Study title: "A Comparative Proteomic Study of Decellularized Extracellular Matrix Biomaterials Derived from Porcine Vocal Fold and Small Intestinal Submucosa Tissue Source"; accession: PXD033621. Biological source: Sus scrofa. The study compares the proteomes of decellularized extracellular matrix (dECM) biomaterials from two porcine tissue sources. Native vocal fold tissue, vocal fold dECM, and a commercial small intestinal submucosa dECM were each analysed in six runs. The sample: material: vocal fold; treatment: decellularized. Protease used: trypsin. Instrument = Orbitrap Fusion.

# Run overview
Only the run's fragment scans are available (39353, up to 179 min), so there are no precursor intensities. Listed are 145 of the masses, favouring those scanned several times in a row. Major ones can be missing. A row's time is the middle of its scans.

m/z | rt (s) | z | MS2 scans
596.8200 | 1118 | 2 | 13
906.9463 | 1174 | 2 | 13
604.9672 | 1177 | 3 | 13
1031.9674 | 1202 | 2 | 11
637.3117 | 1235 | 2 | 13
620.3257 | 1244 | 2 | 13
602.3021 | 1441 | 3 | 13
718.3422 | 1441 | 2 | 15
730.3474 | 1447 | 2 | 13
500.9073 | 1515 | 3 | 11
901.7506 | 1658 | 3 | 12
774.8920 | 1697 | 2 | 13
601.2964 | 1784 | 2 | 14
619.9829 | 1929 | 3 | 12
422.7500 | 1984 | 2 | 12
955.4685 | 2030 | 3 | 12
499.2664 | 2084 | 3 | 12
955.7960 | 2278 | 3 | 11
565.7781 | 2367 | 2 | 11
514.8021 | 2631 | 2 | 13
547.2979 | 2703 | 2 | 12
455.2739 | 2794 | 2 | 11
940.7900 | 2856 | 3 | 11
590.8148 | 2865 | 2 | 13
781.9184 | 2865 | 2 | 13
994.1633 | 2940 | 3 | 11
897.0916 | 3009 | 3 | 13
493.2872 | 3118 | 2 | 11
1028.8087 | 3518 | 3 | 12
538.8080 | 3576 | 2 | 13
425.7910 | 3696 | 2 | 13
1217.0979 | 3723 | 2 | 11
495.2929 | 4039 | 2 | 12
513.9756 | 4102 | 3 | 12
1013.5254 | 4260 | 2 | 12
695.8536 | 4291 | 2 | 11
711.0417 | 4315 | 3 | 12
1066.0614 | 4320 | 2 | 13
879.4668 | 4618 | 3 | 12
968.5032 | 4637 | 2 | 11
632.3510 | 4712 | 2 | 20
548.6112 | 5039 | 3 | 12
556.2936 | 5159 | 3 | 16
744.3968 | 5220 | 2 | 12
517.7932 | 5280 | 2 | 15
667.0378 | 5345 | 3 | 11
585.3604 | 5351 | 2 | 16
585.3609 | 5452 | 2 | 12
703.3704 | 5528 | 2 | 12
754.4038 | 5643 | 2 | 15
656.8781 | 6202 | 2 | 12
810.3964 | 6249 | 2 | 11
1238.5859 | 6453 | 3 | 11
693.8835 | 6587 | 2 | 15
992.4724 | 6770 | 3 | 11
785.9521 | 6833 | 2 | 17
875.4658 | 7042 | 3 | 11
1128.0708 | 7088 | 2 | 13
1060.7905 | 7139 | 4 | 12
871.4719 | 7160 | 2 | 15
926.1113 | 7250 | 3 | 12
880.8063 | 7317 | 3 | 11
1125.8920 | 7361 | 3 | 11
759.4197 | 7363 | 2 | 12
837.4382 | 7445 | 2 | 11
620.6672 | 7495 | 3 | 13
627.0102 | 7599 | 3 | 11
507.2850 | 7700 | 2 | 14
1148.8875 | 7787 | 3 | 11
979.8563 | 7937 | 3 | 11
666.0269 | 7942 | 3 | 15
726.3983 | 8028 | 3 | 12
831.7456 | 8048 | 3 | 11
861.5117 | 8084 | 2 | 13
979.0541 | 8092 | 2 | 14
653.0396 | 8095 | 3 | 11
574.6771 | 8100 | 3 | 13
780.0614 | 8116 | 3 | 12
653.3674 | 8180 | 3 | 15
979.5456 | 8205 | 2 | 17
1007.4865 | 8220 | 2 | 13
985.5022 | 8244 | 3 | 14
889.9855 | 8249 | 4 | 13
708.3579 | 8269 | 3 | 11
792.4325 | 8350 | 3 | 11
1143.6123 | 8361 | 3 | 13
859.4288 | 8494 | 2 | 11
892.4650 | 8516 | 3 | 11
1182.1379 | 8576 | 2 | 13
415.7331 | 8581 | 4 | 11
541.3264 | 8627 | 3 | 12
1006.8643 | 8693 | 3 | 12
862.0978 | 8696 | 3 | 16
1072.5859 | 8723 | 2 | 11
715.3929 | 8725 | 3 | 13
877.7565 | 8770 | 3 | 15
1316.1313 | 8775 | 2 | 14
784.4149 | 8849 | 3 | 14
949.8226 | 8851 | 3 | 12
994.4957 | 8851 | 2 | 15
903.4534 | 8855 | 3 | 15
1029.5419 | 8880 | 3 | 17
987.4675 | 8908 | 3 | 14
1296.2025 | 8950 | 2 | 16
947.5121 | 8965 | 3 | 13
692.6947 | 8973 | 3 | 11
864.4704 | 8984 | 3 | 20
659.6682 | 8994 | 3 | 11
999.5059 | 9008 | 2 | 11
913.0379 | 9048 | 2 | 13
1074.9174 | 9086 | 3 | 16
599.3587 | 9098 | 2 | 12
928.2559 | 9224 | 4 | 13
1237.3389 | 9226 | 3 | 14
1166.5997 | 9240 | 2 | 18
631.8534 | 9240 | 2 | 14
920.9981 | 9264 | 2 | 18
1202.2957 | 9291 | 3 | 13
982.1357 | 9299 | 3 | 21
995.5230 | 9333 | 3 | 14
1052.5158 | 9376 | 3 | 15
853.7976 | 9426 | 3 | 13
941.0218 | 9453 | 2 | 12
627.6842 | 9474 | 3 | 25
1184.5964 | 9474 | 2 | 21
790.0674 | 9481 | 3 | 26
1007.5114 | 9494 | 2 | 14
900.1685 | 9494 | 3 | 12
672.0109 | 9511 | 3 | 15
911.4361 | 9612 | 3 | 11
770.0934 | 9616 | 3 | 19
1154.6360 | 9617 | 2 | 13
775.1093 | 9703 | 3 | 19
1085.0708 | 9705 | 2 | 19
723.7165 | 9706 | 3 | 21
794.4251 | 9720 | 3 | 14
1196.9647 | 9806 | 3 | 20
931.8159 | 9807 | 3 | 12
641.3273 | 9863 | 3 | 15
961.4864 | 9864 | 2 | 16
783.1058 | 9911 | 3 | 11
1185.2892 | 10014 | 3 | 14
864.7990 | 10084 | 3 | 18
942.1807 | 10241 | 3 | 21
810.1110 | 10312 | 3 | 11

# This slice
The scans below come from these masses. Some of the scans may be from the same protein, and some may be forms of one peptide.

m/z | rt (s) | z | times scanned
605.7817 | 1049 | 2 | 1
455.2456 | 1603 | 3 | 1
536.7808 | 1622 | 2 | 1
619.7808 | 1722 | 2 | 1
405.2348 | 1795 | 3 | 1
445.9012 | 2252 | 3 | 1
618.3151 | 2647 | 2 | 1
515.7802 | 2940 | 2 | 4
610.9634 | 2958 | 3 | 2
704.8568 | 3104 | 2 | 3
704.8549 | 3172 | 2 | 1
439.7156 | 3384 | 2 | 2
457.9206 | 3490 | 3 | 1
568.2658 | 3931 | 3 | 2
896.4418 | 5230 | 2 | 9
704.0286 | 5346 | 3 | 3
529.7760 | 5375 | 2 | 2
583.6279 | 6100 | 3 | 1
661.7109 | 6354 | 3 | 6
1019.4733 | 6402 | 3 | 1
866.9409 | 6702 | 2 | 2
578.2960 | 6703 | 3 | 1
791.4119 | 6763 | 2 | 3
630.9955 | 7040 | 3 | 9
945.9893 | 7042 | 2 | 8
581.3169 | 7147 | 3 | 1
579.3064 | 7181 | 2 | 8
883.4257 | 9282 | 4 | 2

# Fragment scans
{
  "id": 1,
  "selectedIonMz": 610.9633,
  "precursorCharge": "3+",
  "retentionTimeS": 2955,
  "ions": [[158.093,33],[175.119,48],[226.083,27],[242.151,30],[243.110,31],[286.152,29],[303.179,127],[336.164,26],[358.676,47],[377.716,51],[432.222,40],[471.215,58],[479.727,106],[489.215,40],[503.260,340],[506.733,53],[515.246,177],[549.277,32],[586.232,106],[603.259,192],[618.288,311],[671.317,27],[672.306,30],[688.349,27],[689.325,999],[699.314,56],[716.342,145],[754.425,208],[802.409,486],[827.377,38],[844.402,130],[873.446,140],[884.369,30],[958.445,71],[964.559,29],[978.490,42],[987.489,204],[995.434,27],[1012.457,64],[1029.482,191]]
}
Top hit: KQC(cm)ANLQNAIADAEQR [99%]
Identified fragments: y(1)-NH3 (158.093); y(1) (175.119); int. LQ (242.151); int. QN (243.110); y(2)-NH3 (286.152); y(2) (303.179); y(6)-H2O++ (336.164); b(6)++ (358.676); y(3) (432.222); b(8)-NH3++ (471.215); b(8)++ (479.727); b(4) (489.215); y(4) (503.260); b(9)-NH3++ (506.733); b(9)++ (515.246); y(10)-H2O++ (549.277); b(5)-NH3 (586.232); b(5) (603.259); y(5) (618.288); y(6)-H2O (671.317); a(6) (688.349); y(6) (689.325); b(6)-NH3 (699.314); b(6) (716.342); y(7) (802.409); b(7)-NH3 (827.377); b(7) (844.402); y(8) (873.446); b(8) (958.445); y(9) (987.489); b(9)-NH3 (1012.457); b(9) (1029.482)

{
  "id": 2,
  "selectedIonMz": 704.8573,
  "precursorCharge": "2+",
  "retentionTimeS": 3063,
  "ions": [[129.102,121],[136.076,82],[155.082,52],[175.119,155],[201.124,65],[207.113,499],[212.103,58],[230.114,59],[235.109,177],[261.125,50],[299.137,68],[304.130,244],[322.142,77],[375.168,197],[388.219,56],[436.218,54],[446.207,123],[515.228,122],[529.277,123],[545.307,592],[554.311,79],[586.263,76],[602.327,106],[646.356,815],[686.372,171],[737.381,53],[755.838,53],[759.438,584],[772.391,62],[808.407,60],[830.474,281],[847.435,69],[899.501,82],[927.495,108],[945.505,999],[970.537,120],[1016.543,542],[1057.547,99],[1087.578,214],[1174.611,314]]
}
Top hit: SFSAAS(fo)AITPSVSR [90%]
Identified fragments: y(1) (175.119); a(2) (207.113); int. SAA-H2O (212.103); int. SAA (230.114); b(2) (235.109); b(3)-H2O (304.130); b(3) (322.142); b(4)-H2O (375.168); b(5)-H2O (446.207); y(5) (545.307); y(6) (646.356); y(7) (759.438); y(8) (830.474); y(9)-H2O (927.495); y(9) (945.505); y(10) (1016.543); y(11) (1087.578); y(12) (1174.611)

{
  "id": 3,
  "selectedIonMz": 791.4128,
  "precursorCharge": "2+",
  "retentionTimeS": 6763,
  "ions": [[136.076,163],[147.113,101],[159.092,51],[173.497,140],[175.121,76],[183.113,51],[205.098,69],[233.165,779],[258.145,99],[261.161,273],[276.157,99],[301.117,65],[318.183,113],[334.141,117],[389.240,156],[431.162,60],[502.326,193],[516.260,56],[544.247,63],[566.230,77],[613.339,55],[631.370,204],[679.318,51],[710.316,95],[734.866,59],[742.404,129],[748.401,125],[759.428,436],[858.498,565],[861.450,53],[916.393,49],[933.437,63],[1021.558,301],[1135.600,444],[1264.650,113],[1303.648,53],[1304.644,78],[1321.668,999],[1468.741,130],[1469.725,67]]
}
Top hit: IFGENYVQELLEK [99%]
Identified fragments: imm Y (136.076); y(1) (147.113); int. FG (205.098); a(2) (233.165); y(2)-H2O (258.145); b(2) (261.161); y(2) (276.157); int. GEN (301.117); b(3) (318.183); int. FGE (334.141); y(3) (389.240); y(4) (502.326); b(5)-NH3 (544.247); y(5) (631.370); y(12)++ (734.866); y(6)-NH3 (742.404); y(6) (759.428); y(7) (858.498); y(8) (1021.558); y(9) (1135.600); y(10) (1264.650); y(11)-H2O (1303.648); y(11)-NH3 (1304.644); y(11) (1321.668); y(12) (1468.741)

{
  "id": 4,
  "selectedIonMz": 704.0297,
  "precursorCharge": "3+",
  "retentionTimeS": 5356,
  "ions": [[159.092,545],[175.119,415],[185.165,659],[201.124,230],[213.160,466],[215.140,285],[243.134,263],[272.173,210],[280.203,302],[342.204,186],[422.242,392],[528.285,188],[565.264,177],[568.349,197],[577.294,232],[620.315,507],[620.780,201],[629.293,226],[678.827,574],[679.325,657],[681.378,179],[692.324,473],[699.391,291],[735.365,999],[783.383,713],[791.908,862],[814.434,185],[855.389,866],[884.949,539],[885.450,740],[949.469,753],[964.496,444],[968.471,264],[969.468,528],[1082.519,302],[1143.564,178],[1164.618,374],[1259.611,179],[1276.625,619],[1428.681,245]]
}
Top hit: LVEWIIVQC(cm)GPDVGRPDR [99%]
Identified fragments: imm W (159.092); y(1) (175.119); a(2) (185.165); b(2) (213.160); b(3) (342.204); b(4) (528.285); y(10)++ (565.264); y(11)-NH3++ (620.780); y(11)++ (629.293); y(12)++ (678.827); y(12)++ 13C (679.325); y(6)-H2O (681.378); y(6) (699.391); y(13)++ (735.365); y(14)++ (791.908); y(15)++ (884.949); y(15)++ 13C (885.450); y(16)++ (949.469)

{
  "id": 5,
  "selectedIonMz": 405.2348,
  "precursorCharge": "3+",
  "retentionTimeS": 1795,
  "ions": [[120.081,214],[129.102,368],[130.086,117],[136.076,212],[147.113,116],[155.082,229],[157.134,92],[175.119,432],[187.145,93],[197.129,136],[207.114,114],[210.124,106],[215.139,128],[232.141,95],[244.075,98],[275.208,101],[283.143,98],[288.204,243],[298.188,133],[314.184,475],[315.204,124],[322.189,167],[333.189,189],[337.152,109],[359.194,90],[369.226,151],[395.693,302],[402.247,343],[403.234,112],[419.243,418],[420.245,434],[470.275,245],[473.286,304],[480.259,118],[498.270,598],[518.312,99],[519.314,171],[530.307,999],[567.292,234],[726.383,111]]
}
Top hit: (fo)-LRAEIDNVKK [75%]
Identified fragments: y(1)-H2O (129.102); y(1)-NH3 (130.086); y(1) (147.113); y(2) (275.208); b(2) (298.188); b(3) (369.226); a(4) (470.275); b(4)-H2O (480.259); b(4) (498.270); b(6) (726.383)

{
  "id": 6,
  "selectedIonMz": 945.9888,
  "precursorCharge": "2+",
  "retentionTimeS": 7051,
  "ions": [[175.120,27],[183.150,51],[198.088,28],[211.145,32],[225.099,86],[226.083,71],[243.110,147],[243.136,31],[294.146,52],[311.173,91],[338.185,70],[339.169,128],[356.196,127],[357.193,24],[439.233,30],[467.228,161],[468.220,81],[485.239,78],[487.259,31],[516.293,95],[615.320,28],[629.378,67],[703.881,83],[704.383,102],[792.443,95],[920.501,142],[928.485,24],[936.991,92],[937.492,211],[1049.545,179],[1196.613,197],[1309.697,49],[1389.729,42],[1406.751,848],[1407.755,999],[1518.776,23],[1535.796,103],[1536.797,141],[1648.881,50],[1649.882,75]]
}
Top hit: QNLEPLFEQYINNLR [99%]
Identified fragments: y(1) (175.120); int. PL-CO (183.150); int. PL (211.145); b(2)-H2O (225.099); b(2)-NH3 (226.083); b(2) (243.110); int. LE (243.136); b(3)-H2O (338.185); b(3)-NH3 (339.169); b(3) (356.196); b(4)-H2O (467.228); b(4) (485.239); int. EPLF (487.259); y(4) (516.293); int. PLFEQ (615.320); y(5) (629.378); y(11)++ (703.881); y(11)++ 13C (704.383); y(6) (792.443); y(7) (920.501); parent-H2O++ (936.991); y(8) (1049.545); y(9) (1196.613); y(10) (1309.697); y(11)-NH3 (1389.729); y(11) (1406.751); y(11) 13C (1407.755); y(12)-NH3 (1518.776); y(12) (1535.796); y(12) 13C (1536.797); y(13) (1648.881); y(13) 13C (1649.882)

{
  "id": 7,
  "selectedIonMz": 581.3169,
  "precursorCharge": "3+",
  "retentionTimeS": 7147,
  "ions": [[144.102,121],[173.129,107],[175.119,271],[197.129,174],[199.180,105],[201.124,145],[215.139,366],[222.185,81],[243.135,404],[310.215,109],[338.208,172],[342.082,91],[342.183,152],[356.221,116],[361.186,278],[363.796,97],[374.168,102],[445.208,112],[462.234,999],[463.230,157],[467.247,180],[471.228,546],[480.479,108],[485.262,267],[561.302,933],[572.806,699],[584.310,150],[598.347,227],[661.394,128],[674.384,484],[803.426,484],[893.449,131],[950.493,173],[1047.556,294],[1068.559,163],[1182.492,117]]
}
Top hit: ELIELPPFEIVTGER [99%]
Identified fragments: int. VT-CO (173.129); y(1) (175.119); int. VT (201.124); a(2) (215.139); b(2) (243.135); b(3)-H2O (338.208); int. PPF (342.183); b(3) (356.221); y(3) (361.186); y(4)-NH3 (445.208); y(4) (462.234); b(4)-H2O (467.247); int. PPFE (471.228); b(4) (485.262); y(5) (561.302); y(10)++ (572.806); int. PPFEI (584.310); b(5) (598.347); y(6) (674.384); y(7) (803.426); y(8) (950.493); y(9) (1047.556); b(9) (1068.559)

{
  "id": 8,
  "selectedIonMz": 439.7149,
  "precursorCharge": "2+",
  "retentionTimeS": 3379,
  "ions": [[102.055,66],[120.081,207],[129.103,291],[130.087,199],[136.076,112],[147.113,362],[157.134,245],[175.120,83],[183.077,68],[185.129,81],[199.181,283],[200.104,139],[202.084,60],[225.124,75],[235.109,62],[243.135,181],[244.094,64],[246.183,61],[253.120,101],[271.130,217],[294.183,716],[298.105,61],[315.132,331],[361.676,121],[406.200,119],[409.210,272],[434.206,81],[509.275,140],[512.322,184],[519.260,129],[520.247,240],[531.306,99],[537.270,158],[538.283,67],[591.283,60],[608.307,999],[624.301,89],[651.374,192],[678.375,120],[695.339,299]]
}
Top hit: (fo)-EIAQDFK [85%]
Identified fragments: imm E (102.055); imm F (120.081); y(1)-H2O (129.103); y(1)-NH3 (130.087); y(1) (147.113); int. IA-CO (157.134); int. IA (185.129); int. AQ (200.104); a(2) (243.135); int. QD (244.094); b(2)-H2O (253.120); b(2) (271.130); y(2) (294.183); int. AQD (315.132); y(3) (409.210); y(4)-H2O (519.260); y(4)-NH3 (520.247); y(4) (537.270); y(5)-NH3 (591.283); y(5) (608.307)

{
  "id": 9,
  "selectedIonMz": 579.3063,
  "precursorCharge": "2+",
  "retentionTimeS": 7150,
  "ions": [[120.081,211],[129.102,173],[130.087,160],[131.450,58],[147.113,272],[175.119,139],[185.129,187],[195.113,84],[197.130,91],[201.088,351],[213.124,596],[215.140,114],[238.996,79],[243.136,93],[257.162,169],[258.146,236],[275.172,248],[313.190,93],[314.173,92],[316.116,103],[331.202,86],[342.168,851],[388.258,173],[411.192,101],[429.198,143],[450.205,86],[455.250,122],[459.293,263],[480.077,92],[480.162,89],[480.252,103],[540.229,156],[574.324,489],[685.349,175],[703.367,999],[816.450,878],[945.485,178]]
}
Top hit: (fo)-LAELEDALQK [90%]
Identified fragments: y(1)-H2O (129.102); y(1)-NH3 (130.087); y(1) (147.113); a(2) (185.129); b(2)-H2O (195.113); int. AE (201.088); b(2) (213.124); int. EL-CO (215.140); int. EL (243.136); y(2)-H2O (257.162); y(2)-NH3 (258.146); y(2) (275.172); int. ALQ (313.190); a(3) (314.173); int. EDA (316.116); b(3) (342.168); y(3) (388.258); int. LEDA (429.198); b(4) (455.250); y(4) (459.293); y(5) (574.324); y(6)-H2O (685.349); y(6) (703.367); y(7) (816.450); y(8) (945.485)

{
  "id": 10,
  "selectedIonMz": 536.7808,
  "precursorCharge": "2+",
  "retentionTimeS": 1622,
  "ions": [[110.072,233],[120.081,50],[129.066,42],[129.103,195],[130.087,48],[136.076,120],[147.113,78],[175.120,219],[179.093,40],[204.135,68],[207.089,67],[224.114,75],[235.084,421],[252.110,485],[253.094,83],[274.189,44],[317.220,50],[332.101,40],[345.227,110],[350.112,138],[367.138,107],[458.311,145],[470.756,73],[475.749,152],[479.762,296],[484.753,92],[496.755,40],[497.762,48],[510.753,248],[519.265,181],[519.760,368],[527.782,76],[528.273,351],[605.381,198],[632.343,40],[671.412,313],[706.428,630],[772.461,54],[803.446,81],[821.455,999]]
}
Top hit: NHDTFLAVR [99%]
Identified fragments: imm H (110.072); imm F (120.081); y(1) (175.120); a(2) (224.114); b(2)-NH3 (235.084); b(2) (252.110); int. HD (253.094); y(2) (274.189); y(3) (345.227); b(3)-NH3 (350.112); b(3) (367.138); y(4) (458.311); y(8)-H2O++ (470.756); y(8)++ (479.762); parent-H2O++ (527.782); parent-NH3++ (528.273); y(5) (605.381); y(6) (706.428); y(7)-H2O (803.446); y(7) (821.455)

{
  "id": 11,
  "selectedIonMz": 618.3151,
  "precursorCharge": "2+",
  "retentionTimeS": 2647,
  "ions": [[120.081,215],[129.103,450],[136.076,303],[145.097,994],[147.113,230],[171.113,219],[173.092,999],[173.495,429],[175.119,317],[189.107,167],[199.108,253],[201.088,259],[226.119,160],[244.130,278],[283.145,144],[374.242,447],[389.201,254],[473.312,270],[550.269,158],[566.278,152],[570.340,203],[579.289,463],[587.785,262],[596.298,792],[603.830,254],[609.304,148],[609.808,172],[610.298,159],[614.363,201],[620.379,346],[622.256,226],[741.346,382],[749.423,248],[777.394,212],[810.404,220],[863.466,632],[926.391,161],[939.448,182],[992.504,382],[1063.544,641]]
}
Top hit: TAAENEFVNLK [99%]
Identified fragments: imm F (120.081); y(1)-H2O (129.103); a(2) (145.097); y(1) (147.113); b(2) (173.092); int. AE (201.088); b(3)-H2O (226.119); b(3) (244.130); y(3) (374.242); y(4) (473.312); parent-NH3++ (609.808); y(5) (620.379); y(6) (749.423); y(7) (863.466); y(8) (992.504); y(9) (1063.544)

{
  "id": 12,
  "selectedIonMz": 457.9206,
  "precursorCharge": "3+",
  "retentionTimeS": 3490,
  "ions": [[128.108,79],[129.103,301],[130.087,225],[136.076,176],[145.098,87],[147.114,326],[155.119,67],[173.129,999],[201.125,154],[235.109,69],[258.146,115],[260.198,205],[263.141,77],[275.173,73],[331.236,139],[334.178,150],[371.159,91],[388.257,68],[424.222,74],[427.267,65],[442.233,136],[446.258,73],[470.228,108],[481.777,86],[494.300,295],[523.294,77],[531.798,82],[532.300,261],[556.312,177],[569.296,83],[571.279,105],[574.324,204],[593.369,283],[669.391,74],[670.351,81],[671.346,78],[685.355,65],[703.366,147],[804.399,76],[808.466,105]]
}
Compared with scan 9, the neutral mass is about 214.14 Da heavier. Recurring here: scan 9's y(1), y(2), y(3), y(5) and y(6). Shifted by that mass: scan 9's b(2) to 427.267 (b(4) here), b(3) to 556.312 (b(5) here), b(4) to 669.391 (b(6) here).
Top hit: NKLAELEDALQK [99%]
Identified fragments: y(1)-H2O (129.103); y(1)-NH3 (130.087); y(1) (147.114); y(2)-NH3 (258.146); y(2) (275.173); y(3) (388.257); b(4) (427.267); b(5) (556.312); y(5) (574.324); b(6) (669.391); y(6)-H2O (685.355); y(6) (703.366)

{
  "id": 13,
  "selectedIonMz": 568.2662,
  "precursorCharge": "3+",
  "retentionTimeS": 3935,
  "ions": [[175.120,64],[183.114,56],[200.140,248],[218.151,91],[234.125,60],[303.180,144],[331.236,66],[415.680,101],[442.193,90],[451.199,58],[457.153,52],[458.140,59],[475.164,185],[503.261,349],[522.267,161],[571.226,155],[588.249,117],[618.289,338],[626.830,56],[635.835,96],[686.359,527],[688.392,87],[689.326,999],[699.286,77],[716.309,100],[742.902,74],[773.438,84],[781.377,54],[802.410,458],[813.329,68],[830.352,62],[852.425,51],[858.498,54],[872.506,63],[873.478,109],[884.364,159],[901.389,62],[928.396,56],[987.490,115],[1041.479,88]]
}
Compared with scan 1, the neutral mass is about 128.09 Da lighter. Shared peaks include scan 1's y(1), y(2), y(4), y(5), y(6), y(7) and y(9). Shifted by that mass: that scan's b(5) to 475.164 (b(4) here), b(6) to 588.249 (b(5) here), b(7) to 716.309 (b(6) here), b(8) to 830.352 (b(7) here), b(9) to 901.389 (b(8) here).
Top hit: QC(cm)ANLQNAIADAEQR [99%]
Identified fragments: y(1) (175.120); y(2) (303.180); b(4)-H2O (457.153); b(4)-NH3 (458.140); b(4) (475.164); y(4) (503.261); b(5)-NH3 (571.226); b(5) (588.249); y(5) (618.289); y(6) (689.326); b(6)-NH3 (699.286); b(6) (716.309); y(7) (802.410); b(7)-NH3 (813.329); b(7) (830.352); b(8)-NH3 (884.364); b(8) (901.389); y(9) (987.490)

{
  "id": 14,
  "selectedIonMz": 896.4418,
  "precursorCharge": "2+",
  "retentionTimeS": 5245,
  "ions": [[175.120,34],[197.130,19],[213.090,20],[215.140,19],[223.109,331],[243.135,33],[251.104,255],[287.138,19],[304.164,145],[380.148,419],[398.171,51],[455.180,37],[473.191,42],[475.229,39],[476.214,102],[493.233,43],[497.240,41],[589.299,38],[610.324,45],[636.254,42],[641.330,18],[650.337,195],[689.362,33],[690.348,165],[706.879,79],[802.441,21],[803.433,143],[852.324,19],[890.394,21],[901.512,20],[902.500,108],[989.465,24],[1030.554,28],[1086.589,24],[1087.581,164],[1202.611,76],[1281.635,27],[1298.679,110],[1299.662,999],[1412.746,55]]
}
Top hit: unassigned

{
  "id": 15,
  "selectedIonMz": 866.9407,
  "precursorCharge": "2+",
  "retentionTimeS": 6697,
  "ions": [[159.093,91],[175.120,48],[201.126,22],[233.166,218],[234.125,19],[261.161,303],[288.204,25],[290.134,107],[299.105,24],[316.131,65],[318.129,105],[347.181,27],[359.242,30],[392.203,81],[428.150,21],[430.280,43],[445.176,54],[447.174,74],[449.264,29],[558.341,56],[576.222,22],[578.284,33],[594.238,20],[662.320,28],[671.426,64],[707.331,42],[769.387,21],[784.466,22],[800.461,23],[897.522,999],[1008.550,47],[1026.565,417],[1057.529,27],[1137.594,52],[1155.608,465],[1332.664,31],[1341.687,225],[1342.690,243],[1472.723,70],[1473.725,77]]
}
Top hit: LFMWEEPEIQAALR [99%]
Identified fragments: imm W (159.093); y(1) (175.120); a(2) (233.166); b(2) (261.161); y(2) (288.204); int. MW-CO (290.134); int. WE (316.131); int. MW (318.129); y(3) (359.242); b(3) (392.203); y(4) (430.280); int. WEE (445.176); int. MWE (447.174); y(8)++ (449.264); y(5) (558.341); b(4) (578.284); int. FMWE (594.238); y(6) (671.426); b(5) (707.331); y(7) (800.461); y(8) (897.522); y(9)-H2O (1008.550); y(9) (1026.565); y(10)-H2O (1137.594); y(10) (1155.608); y(11) (1341.687); y(11) 13C (1342.690); y(12) (1472.723); y(12) 13C (1473.725)

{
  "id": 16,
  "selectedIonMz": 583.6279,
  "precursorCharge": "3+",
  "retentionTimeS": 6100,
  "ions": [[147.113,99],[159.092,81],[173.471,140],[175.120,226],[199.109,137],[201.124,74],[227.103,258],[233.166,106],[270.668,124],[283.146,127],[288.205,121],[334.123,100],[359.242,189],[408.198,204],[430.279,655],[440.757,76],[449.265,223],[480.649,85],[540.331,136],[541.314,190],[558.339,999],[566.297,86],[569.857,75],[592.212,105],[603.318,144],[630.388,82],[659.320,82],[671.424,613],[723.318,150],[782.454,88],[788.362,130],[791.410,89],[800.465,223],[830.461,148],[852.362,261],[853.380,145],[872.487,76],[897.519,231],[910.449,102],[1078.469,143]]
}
Relative to scan 15, this peptide measures about 16.00 Da heavier. Recurring here: scan 15's y(2), y(3), y(4), y(5), y(6), y(7), y(8) and y(8)++. Moved by the same mass: that scan's b(3) to 408.198, b(5) to 723.318.
Top hit: LFM(ox)WEEPEIQAALR [99%]
Identified fragments: imm W (159.092); y(1) (175.120); int. EP-CO (199.109); int. EP (227.103); a(2) (233.166); y(2) (288.205); int. M(ox)W (334.123); y(3) (359.242); b(3) (408.198); y(4) (430.279); y(8)++ (449.265); y(5)-NH3 (541.314); y(5) (558.339); int. M(ox)WEE (592.212); b(5)-CH4SO (659.320); y(6) (671.424); b(5) (723.318); y(7)-H2O (782.454); b(6)-CH4SO (788.362); y(7) (800.465); b(6) (852.362); y(8) (897.519); b(8) (1078.469)

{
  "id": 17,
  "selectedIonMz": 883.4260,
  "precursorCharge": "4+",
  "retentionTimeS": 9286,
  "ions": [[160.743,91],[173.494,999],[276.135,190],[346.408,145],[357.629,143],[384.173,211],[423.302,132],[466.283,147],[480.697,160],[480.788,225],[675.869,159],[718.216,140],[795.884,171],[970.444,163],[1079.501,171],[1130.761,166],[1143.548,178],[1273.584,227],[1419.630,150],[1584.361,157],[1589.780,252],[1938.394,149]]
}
Top hit: FQSSAVM(ox)ALQEASEAYLVGLFEDTNLC(cm)AIHAK [60%]
Identified fragments: b(2) (276.135); b(10) (1079.501); y(10) (1143.548); y(12) (1419.630); y(14) (1589.780)

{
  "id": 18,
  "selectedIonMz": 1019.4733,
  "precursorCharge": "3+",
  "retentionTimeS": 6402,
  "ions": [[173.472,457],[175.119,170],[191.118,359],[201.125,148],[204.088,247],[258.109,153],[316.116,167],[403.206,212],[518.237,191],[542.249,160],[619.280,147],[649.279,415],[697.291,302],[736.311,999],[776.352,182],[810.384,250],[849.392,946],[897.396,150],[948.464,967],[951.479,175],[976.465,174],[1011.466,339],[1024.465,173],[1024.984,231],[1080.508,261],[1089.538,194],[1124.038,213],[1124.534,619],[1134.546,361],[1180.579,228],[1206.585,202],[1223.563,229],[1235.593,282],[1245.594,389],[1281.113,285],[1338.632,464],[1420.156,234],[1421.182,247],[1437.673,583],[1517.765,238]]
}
Top hit: AFYDAELAQMQTHISDTSVVLSMDNNR [99%]
Identified fragments: y(1) (175.119); a(2) (191.118); int. IS (201.125); int. DAE (316.116); y(3) (403.206); y(4) (518.237); y(5) (649.279); b(6) (697.291); y(6) (736.311); b(14)++ (810.384); y(7) (849.392); y(8) (948.464); y(18)++ (1024.465); y(20)++ (1124.038); y(10) (1134.546); y(21)++ (1180.579); y(11) (1235.593); y(13) (1437.673)

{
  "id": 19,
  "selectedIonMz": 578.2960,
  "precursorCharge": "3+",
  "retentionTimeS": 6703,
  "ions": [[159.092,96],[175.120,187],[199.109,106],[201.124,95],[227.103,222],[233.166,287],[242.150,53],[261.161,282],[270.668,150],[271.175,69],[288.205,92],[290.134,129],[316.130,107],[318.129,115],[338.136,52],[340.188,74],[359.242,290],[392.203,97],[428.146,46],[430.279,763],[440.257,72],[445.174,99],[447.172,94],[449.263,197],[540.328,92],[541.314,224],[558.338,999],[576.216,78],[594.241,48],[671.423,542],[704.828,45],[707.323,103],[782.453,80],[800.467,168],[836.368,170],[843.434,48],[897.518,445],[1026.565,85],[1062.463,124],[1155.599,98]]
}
Same neutral mass as scan 15, at another charge and at about the same time. Recurring here: that scan's y(4), y(5), y(6), y(7), y(8), y(8)++, y(9) and y(10).
Top hit: LFMWEEPEIQAALR [99%]
Identified fragments: imm W (159.092); y(1) (175.120); int. EP-CO (199.109); int. EP (227.103); a(2) (233.166); int. IQ (242.150); b(2) (261.161); y(2)-NH3 (271.175); y(2) (288.205); int. MW-CO (290.134); int. WE (316.130); int. MW (318.129); int. PEI (340.188); y(3) (359.242); b(3) (392.203); y(4) (430.279); y(8)-H2O++ (440.257); int. WEE (445.174); int. MWE (447.172); y(8)++ (449.263); y(5)-NH3 (541.314); y(5) (558.338); int. MWEE (576.216); int. FMWE (594.241); y(6) (671.423); b(5) (707.323); y(7)-H2O (782.453); y(7) (800.467); b(6) (836.368); y(8) (897.518); y(9) (1026.565); b(8) (1062.463); y(10) (1155.599)

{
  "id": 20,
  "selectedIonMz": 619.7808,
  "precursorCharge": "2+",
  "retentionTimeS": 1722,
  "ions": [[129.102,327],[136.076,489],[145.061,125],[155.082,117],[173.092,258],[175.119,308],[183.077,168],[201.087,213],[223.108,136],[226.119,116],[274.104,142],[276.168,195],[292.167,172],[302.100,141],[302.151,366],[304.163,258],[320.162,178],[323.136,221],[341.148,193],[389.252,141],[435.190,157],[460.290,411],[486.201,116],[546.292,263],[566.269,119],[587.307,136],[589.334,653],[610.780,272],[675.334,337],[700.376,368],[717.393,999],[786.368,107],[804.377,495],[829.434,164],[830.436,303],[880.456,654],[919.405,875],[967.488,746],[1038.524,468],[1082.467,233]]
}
Top hit: K(fo)YDEELEER [50%]; alternatively (fo)-KYDEELEER [40%]
The doubt is over which residue is modified.
Identified fragments for the leading candidate: a(1) (129.102); imm Y (136.076); y(1) (175.119); b(4)-NH3++ (274.104); a(2) (292.167); b(2)-H2O (302.151); y(2) (304.163); b(2) (320.162); b(3) (435.190); y(4) (546.292); parent-H2O++ (610.780); y(5) (675.334); y(6)-H2O (786.368); y(6) (804.377); y(7) (919.405); y(8) (1082.467)

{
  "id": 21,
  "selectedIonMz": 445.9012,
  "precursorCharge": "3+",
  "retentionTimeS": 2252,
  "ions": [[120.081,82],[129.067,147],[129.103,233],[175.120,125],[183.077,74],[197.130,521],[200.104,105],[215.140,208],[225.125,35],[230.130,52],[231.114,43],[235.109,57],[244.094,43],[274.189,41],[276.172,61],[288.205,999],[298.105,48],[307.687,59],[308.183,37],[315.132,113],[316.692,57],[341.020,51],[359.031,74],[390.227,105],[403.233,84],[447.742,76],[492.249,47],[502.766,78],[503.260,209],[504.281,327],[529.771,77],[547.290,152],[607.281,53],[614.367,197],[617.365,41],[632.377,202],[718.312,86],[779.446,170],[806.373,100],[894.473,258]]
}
Top hit: EIAQDFKTDLR [99%]
Identified fragments: imm F (120.081); y(1) (175.120); int. AQ (200.104); a(2) (215.140); b(2)-H2O (225.125); int. QD (244.094); int. FK (276.172); y(2) (288.205); y(5)-H2O++ (307.687); int. AQD (315.132); y(5)++ (316.692); y(6)++ (390.227); y(3) (403.233); y(7)++ (447.742); int. DFKT (492.249); y(8)-H2O++ (502.766); y(8)-NH3++ (503.260); y(4) (504.281); y(9)++ (547.290); y(5)-H2O (614.367); y(5) (632.377); y(6) (779.446); y(7) (894.473)

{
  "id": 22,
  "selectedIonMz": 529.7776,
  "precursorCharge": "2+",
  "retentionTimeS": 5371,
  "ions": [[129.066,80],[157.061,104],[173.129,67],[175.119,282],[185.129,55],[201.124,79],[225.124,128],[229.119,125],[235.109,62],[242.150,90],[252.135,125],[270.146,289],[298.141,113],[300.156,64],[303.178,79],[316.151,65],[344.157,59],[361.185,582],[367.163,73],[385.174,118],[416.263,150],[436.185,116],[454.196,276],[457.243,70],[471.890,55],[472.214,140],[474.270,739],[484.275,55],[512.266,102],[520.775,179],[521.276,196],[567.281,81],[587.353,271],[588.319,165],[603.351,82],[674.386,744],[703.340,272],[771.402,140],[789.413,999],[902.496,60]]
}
Top hit: (fo)-QLDSILGER [90%]
Identified fragments: a(1) (129.066); b(1) (157.061); int. SI-CO (173.129); y(1) (175.119); int. SI (201.124); int. LD (229.119); a(2) (242.150); b(2)-H2O (252.135); b(2) (270.146); int. LDS-H2O (298.141); int. LGE (300.156); int. LDS (316.151); y(3)-NH3 (344.157); y(3) (361.185); b(3)-H2O (367.163); b(3) (385.174); b(4)-H2O (454.196); y(4)-NH3 (457.243); y(4) (474.270); parent-H2O++ (520.775); parent-H2O++ 13C (521.276); b(5)-H2O (567.281); y(5) (587.353); y(6) (674.386); y(7)-H2O (771.402); y(7) (789.413); y(8) (902.496)

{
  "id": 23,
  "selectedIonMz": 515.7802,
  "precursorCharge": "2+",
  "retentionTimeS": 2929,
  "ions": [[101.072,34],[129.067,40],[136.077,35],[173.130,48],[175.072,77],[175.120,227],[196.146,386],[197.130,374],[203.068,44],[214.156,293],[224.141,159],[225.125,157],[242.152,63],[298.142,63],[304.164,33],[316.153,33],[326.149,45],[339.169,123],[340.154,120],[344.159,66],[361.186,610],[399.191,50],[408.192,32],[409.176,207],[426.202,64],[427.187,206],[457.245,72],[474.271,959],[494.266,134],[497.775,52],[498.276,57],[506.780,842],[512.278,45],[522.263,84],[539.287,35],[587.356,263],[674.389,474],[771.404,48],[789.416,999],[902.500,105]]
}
Against scan 22, the neutral mass is about 27.99 Da lighter. Recurring here: scan 22's y(1), y(3), y(4), y(5), y(6), y(7) and y(8). Moved by the same mass: that scan's b(2) to 242.152.
Top hit: QLDSILGER [55%]; alternatively QLDSLLGER [40%]
The I/L forms fit the peaks equally well.
Identified fragments for the leading candidate: a(1) (101.072); int. DS-CO (175.072); y(1) (175.120); int. DS (203.068); a(2) (214.156); b(2)-H2O (224.141); b(2)-NH3 (225.125); b(2) (242.152); int. LDS-H2O (298.142); y(2) (304.164); int. LDS (316.153); b(3)-H2O (339.169); b(3)-NH3 (340.154); y(3)-NH3 (344.159); y(3) (361.186); b(4)-H2O (426.202); b(4)-NH3 (427.187); y(4)-NH3 (457.245); y(4) (474.271); parent-H2O++ (506.780); b(5)-H2O (539.287); y(5) (587.356); y(6) (674.389); y(7)-H2O (771.404); y(7) (789.416); y(8) (902.500)

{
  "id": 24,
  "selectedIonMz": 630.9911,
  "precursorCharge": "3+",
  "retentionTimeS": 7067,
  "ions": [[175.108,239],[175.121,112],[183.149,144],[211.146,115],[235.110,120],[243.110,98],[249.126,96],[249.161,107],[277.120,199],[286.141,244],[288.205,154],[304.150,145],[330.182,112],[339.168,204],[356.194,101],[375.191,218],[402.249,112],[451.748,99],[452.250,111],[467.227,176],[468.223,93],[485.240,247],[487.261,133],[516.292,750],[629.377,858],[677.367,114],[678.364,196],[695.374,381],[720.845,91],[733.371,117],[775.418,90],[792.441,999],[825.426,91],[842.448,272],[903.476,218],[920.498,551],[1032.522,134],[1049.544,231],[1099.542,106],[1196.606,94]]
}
The same neutral mass as scan 6, in a different charge state and at about the same time. Recurring here: scan 6's b(4), y(1), y(4), y(5), y(6), y(7), y(8) and y(9).
Top hit: QNLEPLFEQYINNLR [90%]
Identified fragments: y(1) (175.121); int. PL-CO (183.149); int. PL (211.146); b(2) (243.110); int. FE-CO (249.126); int. FE (277.120); y(2) (288.205); b(3)-NH3 (339.168); b(3) (356.194); y(3) (402.249); b(4)-H2O (467.227); b(4) (485.240); int. EPLF (487.261); y(4) (516.292); y(5) (629.377); b(6)-H2O (677.367); b(6) (695.374); y(6)-NH3 (775.418); y(6) (792.441); b(7)-NH3 (825.426); b(7) (842.448); y(7)-NH3 (903.476); y(7) (920.498); y(8)-NH3 (1032.522); y(8) (1049.544); b(9) (1099.542); y(9) (1196.606)

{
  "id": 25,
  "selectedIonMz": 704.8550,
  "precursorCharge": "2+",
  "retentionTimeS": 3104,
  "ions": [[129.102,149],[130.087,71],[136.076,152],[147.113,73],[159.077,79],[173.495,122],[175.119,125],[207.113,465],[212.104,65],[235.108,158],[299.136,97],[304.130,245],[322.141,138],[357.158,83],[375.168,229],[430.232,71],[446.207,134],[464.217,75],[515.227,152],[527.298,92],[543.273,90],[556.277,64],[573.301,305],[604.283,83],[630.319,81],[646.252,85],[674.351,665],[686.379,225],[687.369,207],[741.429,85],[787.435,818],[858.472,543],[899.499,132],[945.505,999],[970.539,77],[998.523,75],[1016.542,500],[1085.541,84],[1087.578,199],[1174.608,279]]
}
Top hit: SFSAASAITPS(fo)VSR [45%]; alternatively SFSAASAITPSVS(fo)R [45%]
The doubt is over which residue is modified.
Identified fragments for the leading candidate: int. SA (159.077); y(1) (175.119); a(2) (207.113); b(2) (235.108); b(3)-H2O (304.130); b(3) (322.141); b(4)-H2O (375.168); b(5)-H2O (446.207); b(5) (464.217); y(5)-NH3 (556.277); y(5) (573.301); y(6) (674.351); y(7) (787.435); y(8) (858.472); y(9) (945.505); y(10)-H2O (998.523); y(10) (1016.542); y(11) (1087.578); y(12) (1174.608)

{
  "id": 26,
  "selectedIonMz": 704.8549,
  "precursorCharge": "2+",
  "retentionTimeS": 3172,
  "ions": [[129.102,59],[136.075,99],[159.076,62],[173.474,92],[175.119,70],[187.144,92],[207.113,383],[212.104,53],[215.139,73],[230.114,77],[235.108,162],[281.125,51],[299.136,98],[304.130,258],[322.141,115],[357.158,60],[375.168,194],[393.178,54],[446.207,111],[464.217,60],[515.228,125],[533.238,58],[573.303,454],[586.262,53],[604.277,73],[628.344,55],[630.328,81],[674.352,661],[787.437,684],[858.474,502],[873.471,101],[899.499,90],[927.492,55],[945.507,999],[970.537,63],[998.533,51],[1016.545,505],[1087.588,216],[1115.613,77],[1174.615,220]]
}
Top hit: SFSAASAITPSVS(fo)R [45%]; alternatively SFSAASAITPS(fo)VSR [45%]
The doubt is over which residue is modified.
Identified fragments for the leading candidate: int. SA (159.076); y(1) (175.119); int. IT-CO (187.144); a(2) (207.113); int. SAA-H2O (212.104); int. IT (215.139); int. SAA (230.114); b(2) (235.108); b(3)-H2O (304.130); b(3) (322.141); b(4)-H2O (375.168); b(4) (393.178); b(5)-H2O (446.207); b(5) (464.217); b(6)-H2O (533.238); y(5) (573.303); b(7)-H2O (604.277); y(6) (674.352); y(7) (787.437); y(8) (858.474); y(9)-H2O (927.492); y(9) (945.507); y(10)-H2O (998.533); y(10) (1016.545); y(11) (1087.588); y(12) (1174.615)

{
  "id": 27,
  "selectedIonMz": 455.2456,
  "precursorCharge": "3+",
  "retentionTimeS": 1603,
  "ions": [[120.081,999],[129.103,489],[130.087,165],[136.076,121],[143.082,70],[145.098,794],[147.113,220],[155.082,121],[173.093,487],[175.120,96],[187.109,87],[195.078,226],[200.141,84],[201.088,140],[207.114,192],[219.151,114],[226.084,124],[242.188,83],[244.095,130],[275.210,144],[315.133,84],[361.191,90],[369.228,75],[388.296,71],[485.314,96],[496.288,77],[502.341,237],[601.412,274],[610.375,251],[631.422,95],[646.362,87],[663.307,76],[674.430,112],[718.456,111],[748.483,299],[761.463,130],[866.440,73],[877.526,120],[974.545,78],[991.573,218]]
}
Relative to scan 11, this peptide measures about 128.10 Da heavier. Shared peaks include scan 11's b(2) and y(1). Moved by the same mass: scan 11's y(3) to 502.341 (y(4) here), y(4) to 601.412 (y(5) here), y(5) to 748.483 (y(6) here), y(6) to 877.526 (y(7) here), y(7) to 991.573 (y(8) here).
Top hit: TAAENEFVNLKK [99%]
Identified fragments: imm F (120.081); y(1)-H2O (129.103); y(1)-NH3 (130.087); int. AA (143.082); a(2) (145.098); y(1) (147.113); b(2)-H2O (155.082); b(2) (173.093); int. AE (201.088); int. EN-H2O (226.084); int. LK (242.188); int. EN (244.095); y(2) (275.210); int. AEN (315.133); int. FVN (361.191); y(3) (388.296); y(4)-NH3 (485.314); y(8)++ (496.288); y(4) (502.341); y(5) (601.412); y(6) (748.483); y(7) (877.526); y(8)-NH3 (974.545); y(8) (991.573)

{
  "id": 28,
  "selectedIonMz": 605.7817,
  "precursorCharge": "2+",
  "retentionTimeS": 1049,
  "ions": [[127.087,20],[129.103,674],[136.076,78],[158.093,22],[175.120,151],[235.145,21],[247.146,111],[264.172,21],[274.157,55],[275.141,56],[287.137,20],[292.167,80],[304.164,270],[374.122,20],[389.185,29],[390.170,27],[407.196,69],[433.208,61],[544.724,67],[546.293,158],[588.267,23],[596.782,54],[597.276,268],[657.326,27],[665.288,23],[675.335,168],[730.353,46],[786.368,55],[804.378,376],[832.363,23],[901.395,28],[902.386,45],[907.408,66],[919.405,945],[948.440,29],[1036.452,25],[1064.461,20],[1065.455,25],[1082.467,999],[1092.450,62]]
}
Top hit: KYDEELEER [99%]
Identified fragments: imm Y (136.076); y(1)-NH3 (158.093); y(1) (175.120); a(2) (264.172); b(2)-H2O (274.157); b(2)-NH3 (275.141); y(2)-NH3 (287.137); b(2) (292.167); y(2) (304.164); int. DEE (374.122); b(3)-H2O (389.185); b(3)-NH3 (390.170); b(3) (407.196); y(3) (433.208); y(4) (546.293); parent-H2O++ (596.782); parent-NH3++ (597.276); y(5)-H2O (657.326); b(5) (665.288); y(5) (675.335); y(6)-H2O (786.368); y(6) (804.378); y(7)-H2O (901.395); y(7)-NH3 (902.386); b(7) (907.408); y(7) (919.405); b(8) (1036.452); y(8)-H2O (1064.461); y(8)-H2O 13C (1065.455); y(8) (1082.467)

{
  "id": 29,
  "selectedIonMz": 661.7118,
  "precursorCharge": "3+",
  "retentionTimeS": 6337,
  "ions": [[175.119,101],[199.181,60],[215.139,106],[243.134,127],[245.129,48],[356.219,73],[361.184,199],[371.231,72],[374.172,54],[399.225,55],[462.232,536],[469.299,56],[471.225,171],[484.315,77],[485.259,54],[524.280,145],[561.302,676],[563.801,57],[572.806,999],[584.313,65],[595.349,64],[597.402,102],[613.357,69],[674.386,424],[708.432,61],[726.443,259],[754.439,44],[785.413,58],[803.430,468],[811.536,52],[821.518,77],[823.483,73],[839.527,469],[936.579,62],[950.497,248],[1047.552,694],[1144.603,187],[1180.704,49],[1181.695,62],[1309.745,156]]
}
Relative to scan 7, this peptide measures about 241.18 Da heavier. The peaks in common include that scan's y(3), y(4), y(5), y(6), y(7), y(8), y(9) and y(10)++. Moved by the same mass: scan 7's b(2) to 484.315 (b(4) here), b(3) to 597.402 (b(5) here), b(4) to 726.443 (b(6) here), b(5) to 839.527 (b(7) here), b(9) to 1309.745 (b(11) here).
Top hit: LKELIELPPFEIVTGER [99%]
Identified fragments: y(1) (175.119); int. EL-CO (215.139); int. EL (243.134); int. PF (245.129); int. ELI (356.219); y(3) (361.184); b(3) (371.231); int. PFE (374.172); y(4) (462.232); int. PPFE (471.225); b(4) (484.315); int. ELIE (485.259); y(9)++ (524.280); y(5) (561.302); y(10)-H2O++ (563.801); y(10)++ (572.806); int. PPFEI (584.313); b(5) (597.402); y(6) (674.386); b(6)-H2O (708.432); b(6) (726.443); y(7)-H2O (785.413); y(7) (803.430); a(7) (811.536); b(7)-H2O (821.518); b(7) (839.527); b(8) (936.579); y(8) (950.497); y(9) (1047.552); y(10) (1144.603); b(10) (1180.704); b(11) (1309.745)

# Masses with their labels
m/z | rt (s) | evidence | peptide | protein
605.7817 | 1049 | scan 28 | KYDEELEER | TAGLN
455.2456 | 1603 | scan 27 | TAAENEFVNLKK | a variant or close relative of Keratin, type II cytoskeletal 5 (A0A4X1WBQ8)
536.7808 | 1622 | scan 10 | NHDTFLAVR | Lectin, mannose binding 2 (A0A8D2BUM3)
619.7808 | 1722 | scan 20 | K(fo)YDEELEER (site uncertain) | TAGLN
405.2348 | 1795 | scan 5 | (fo)-LRAEIDNVKK (uncertain) | Keratin, type II cytoskeletal 5 (A0A4X1WBQ8) (or a close relative), if the peptide is right
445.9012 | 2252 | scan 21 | EIAQDFKTDLR | H3-3A
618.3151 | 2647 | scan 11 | TAAENEFVNLK | a variant or close relative of Keratin, type II cytoskeletal 5 (A0A4X1WBQ8)
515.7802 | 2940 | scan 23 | QLDSILGER (I or L uncertain) | Keratin, type II cytoskeletal 5 (A0A4X1WBQ8) (or a close relative)
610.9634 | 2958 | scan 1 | KQC(cm)ANLQNAIADAEQR | Keratin, type II cytoskeletal 5 (A0A4X1WBQ8) (or a close relative)
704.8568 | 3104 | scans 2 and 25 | SFSAAS(fo)AITPSVSR | Keratin, type II cytoskeletal 5 (A0A4X1WBQ8) (or a close relative)
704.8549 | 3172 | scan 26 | SFSAASAITPSVS(fo)R (site uncertain) | Keratin, type II cytoskeletal 5 (A0A4X1WBQ8) (or a close relative)
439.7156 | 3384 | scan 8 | (fo)-EIAQDFK | H3-3A
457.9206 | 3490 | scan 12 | NKLAELEDALQK | Keratin, type II cytoskeletal 5 (A0A4X1WBQ8) (or a close relative)
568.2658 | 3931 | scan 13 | QC(cm)ANLQNAIADAEQR | Keratin, type II cytoskeletal 5 (A0A4X1WBQ8) (or a close relative)
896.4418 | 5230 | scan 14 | unknown | -
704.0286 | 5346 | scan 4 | LVEWIIVQC(cm)GPDVGRPDR | TAGLN
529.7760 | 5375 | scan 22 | (fo)-QLDSILGER | Keratin, type II cytoskeletal 5 (A0A4X1WBQ8) (or a close relative)
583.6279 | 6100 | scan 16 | LFM(ox)WEEPEIQAALR | APOBEC2
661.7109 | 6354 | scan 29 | LKELIELPPFEIVTGER | APOBEC2
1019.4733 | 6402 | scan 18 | AFYDAELAQMQTHISDTSVVLSMDNNR | a variant or close relative of Keratin, type II cytoskeletal 5 (A0A4X1WBQ8)
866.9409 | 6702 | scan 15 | LFMWEEPEIQAALR | APOBEC2
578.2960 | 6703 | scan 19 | LFMWEEPEIQAALR | APOBEC2
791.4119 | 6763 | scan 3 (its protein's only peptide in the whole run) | IFGENYVQELLEK | PROSC (rests on one peptide)
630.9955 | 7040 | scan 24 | QNLEPLFEQYINNLR | Keratin, type II cytoskeletal 5 (A0A4X1WBQ8) (or a close relative)
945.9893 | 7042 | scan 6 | QNLEPLFEQYINNLR | Keratin, type II cytoskeletal 5 (A0A4X1WBQ8) (or a close relative)
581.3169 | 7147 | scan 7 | ELIELPPFEIVTGER | APOBEC2
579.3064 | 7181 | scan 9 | (fo)-LAELEDALQK | Keratin, type II cytoskeletal 5 (A0A4X1WBQ8) (or a close relative)
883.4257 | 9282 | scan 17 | FQSSAVM(ox)ALQEASEAYLVGLFEDTNLC(cm)AIHAK (uncertain) | a variant or close relative of H3-3A, if the peptide is right

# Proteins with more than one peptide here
- Scans 1, 2, 6, 9, 11, 12, 13, 18, 22, 23, 24, 25, 26 and 27: 10 peptides of Keratin, type II cytoskeletal 5 (A0A4X1WBQ8) or of its close relatives. Scan 5 may belong here too.
- Scans 4, 20 and 28: 2 peptides of Transgelin (TAGLN, A0A8D0K2G7). These scans cover residues 59-85 of its 239 residues.
- Scans 7, 15, 16, 19 and 29: 3 peptides of mRNA(cytosine(6666)) deaminase (APOBEC2, A0A8D0XF77). These scans cover residues 30-46 and 154-167 of its 224 residues.
- Scans 8 and 21: 2 peptides of Histone H3.3 (H3-3A, Q71LE2). These scans cover residues 74-84 of its 136 residues. Scan 17 may belong here too.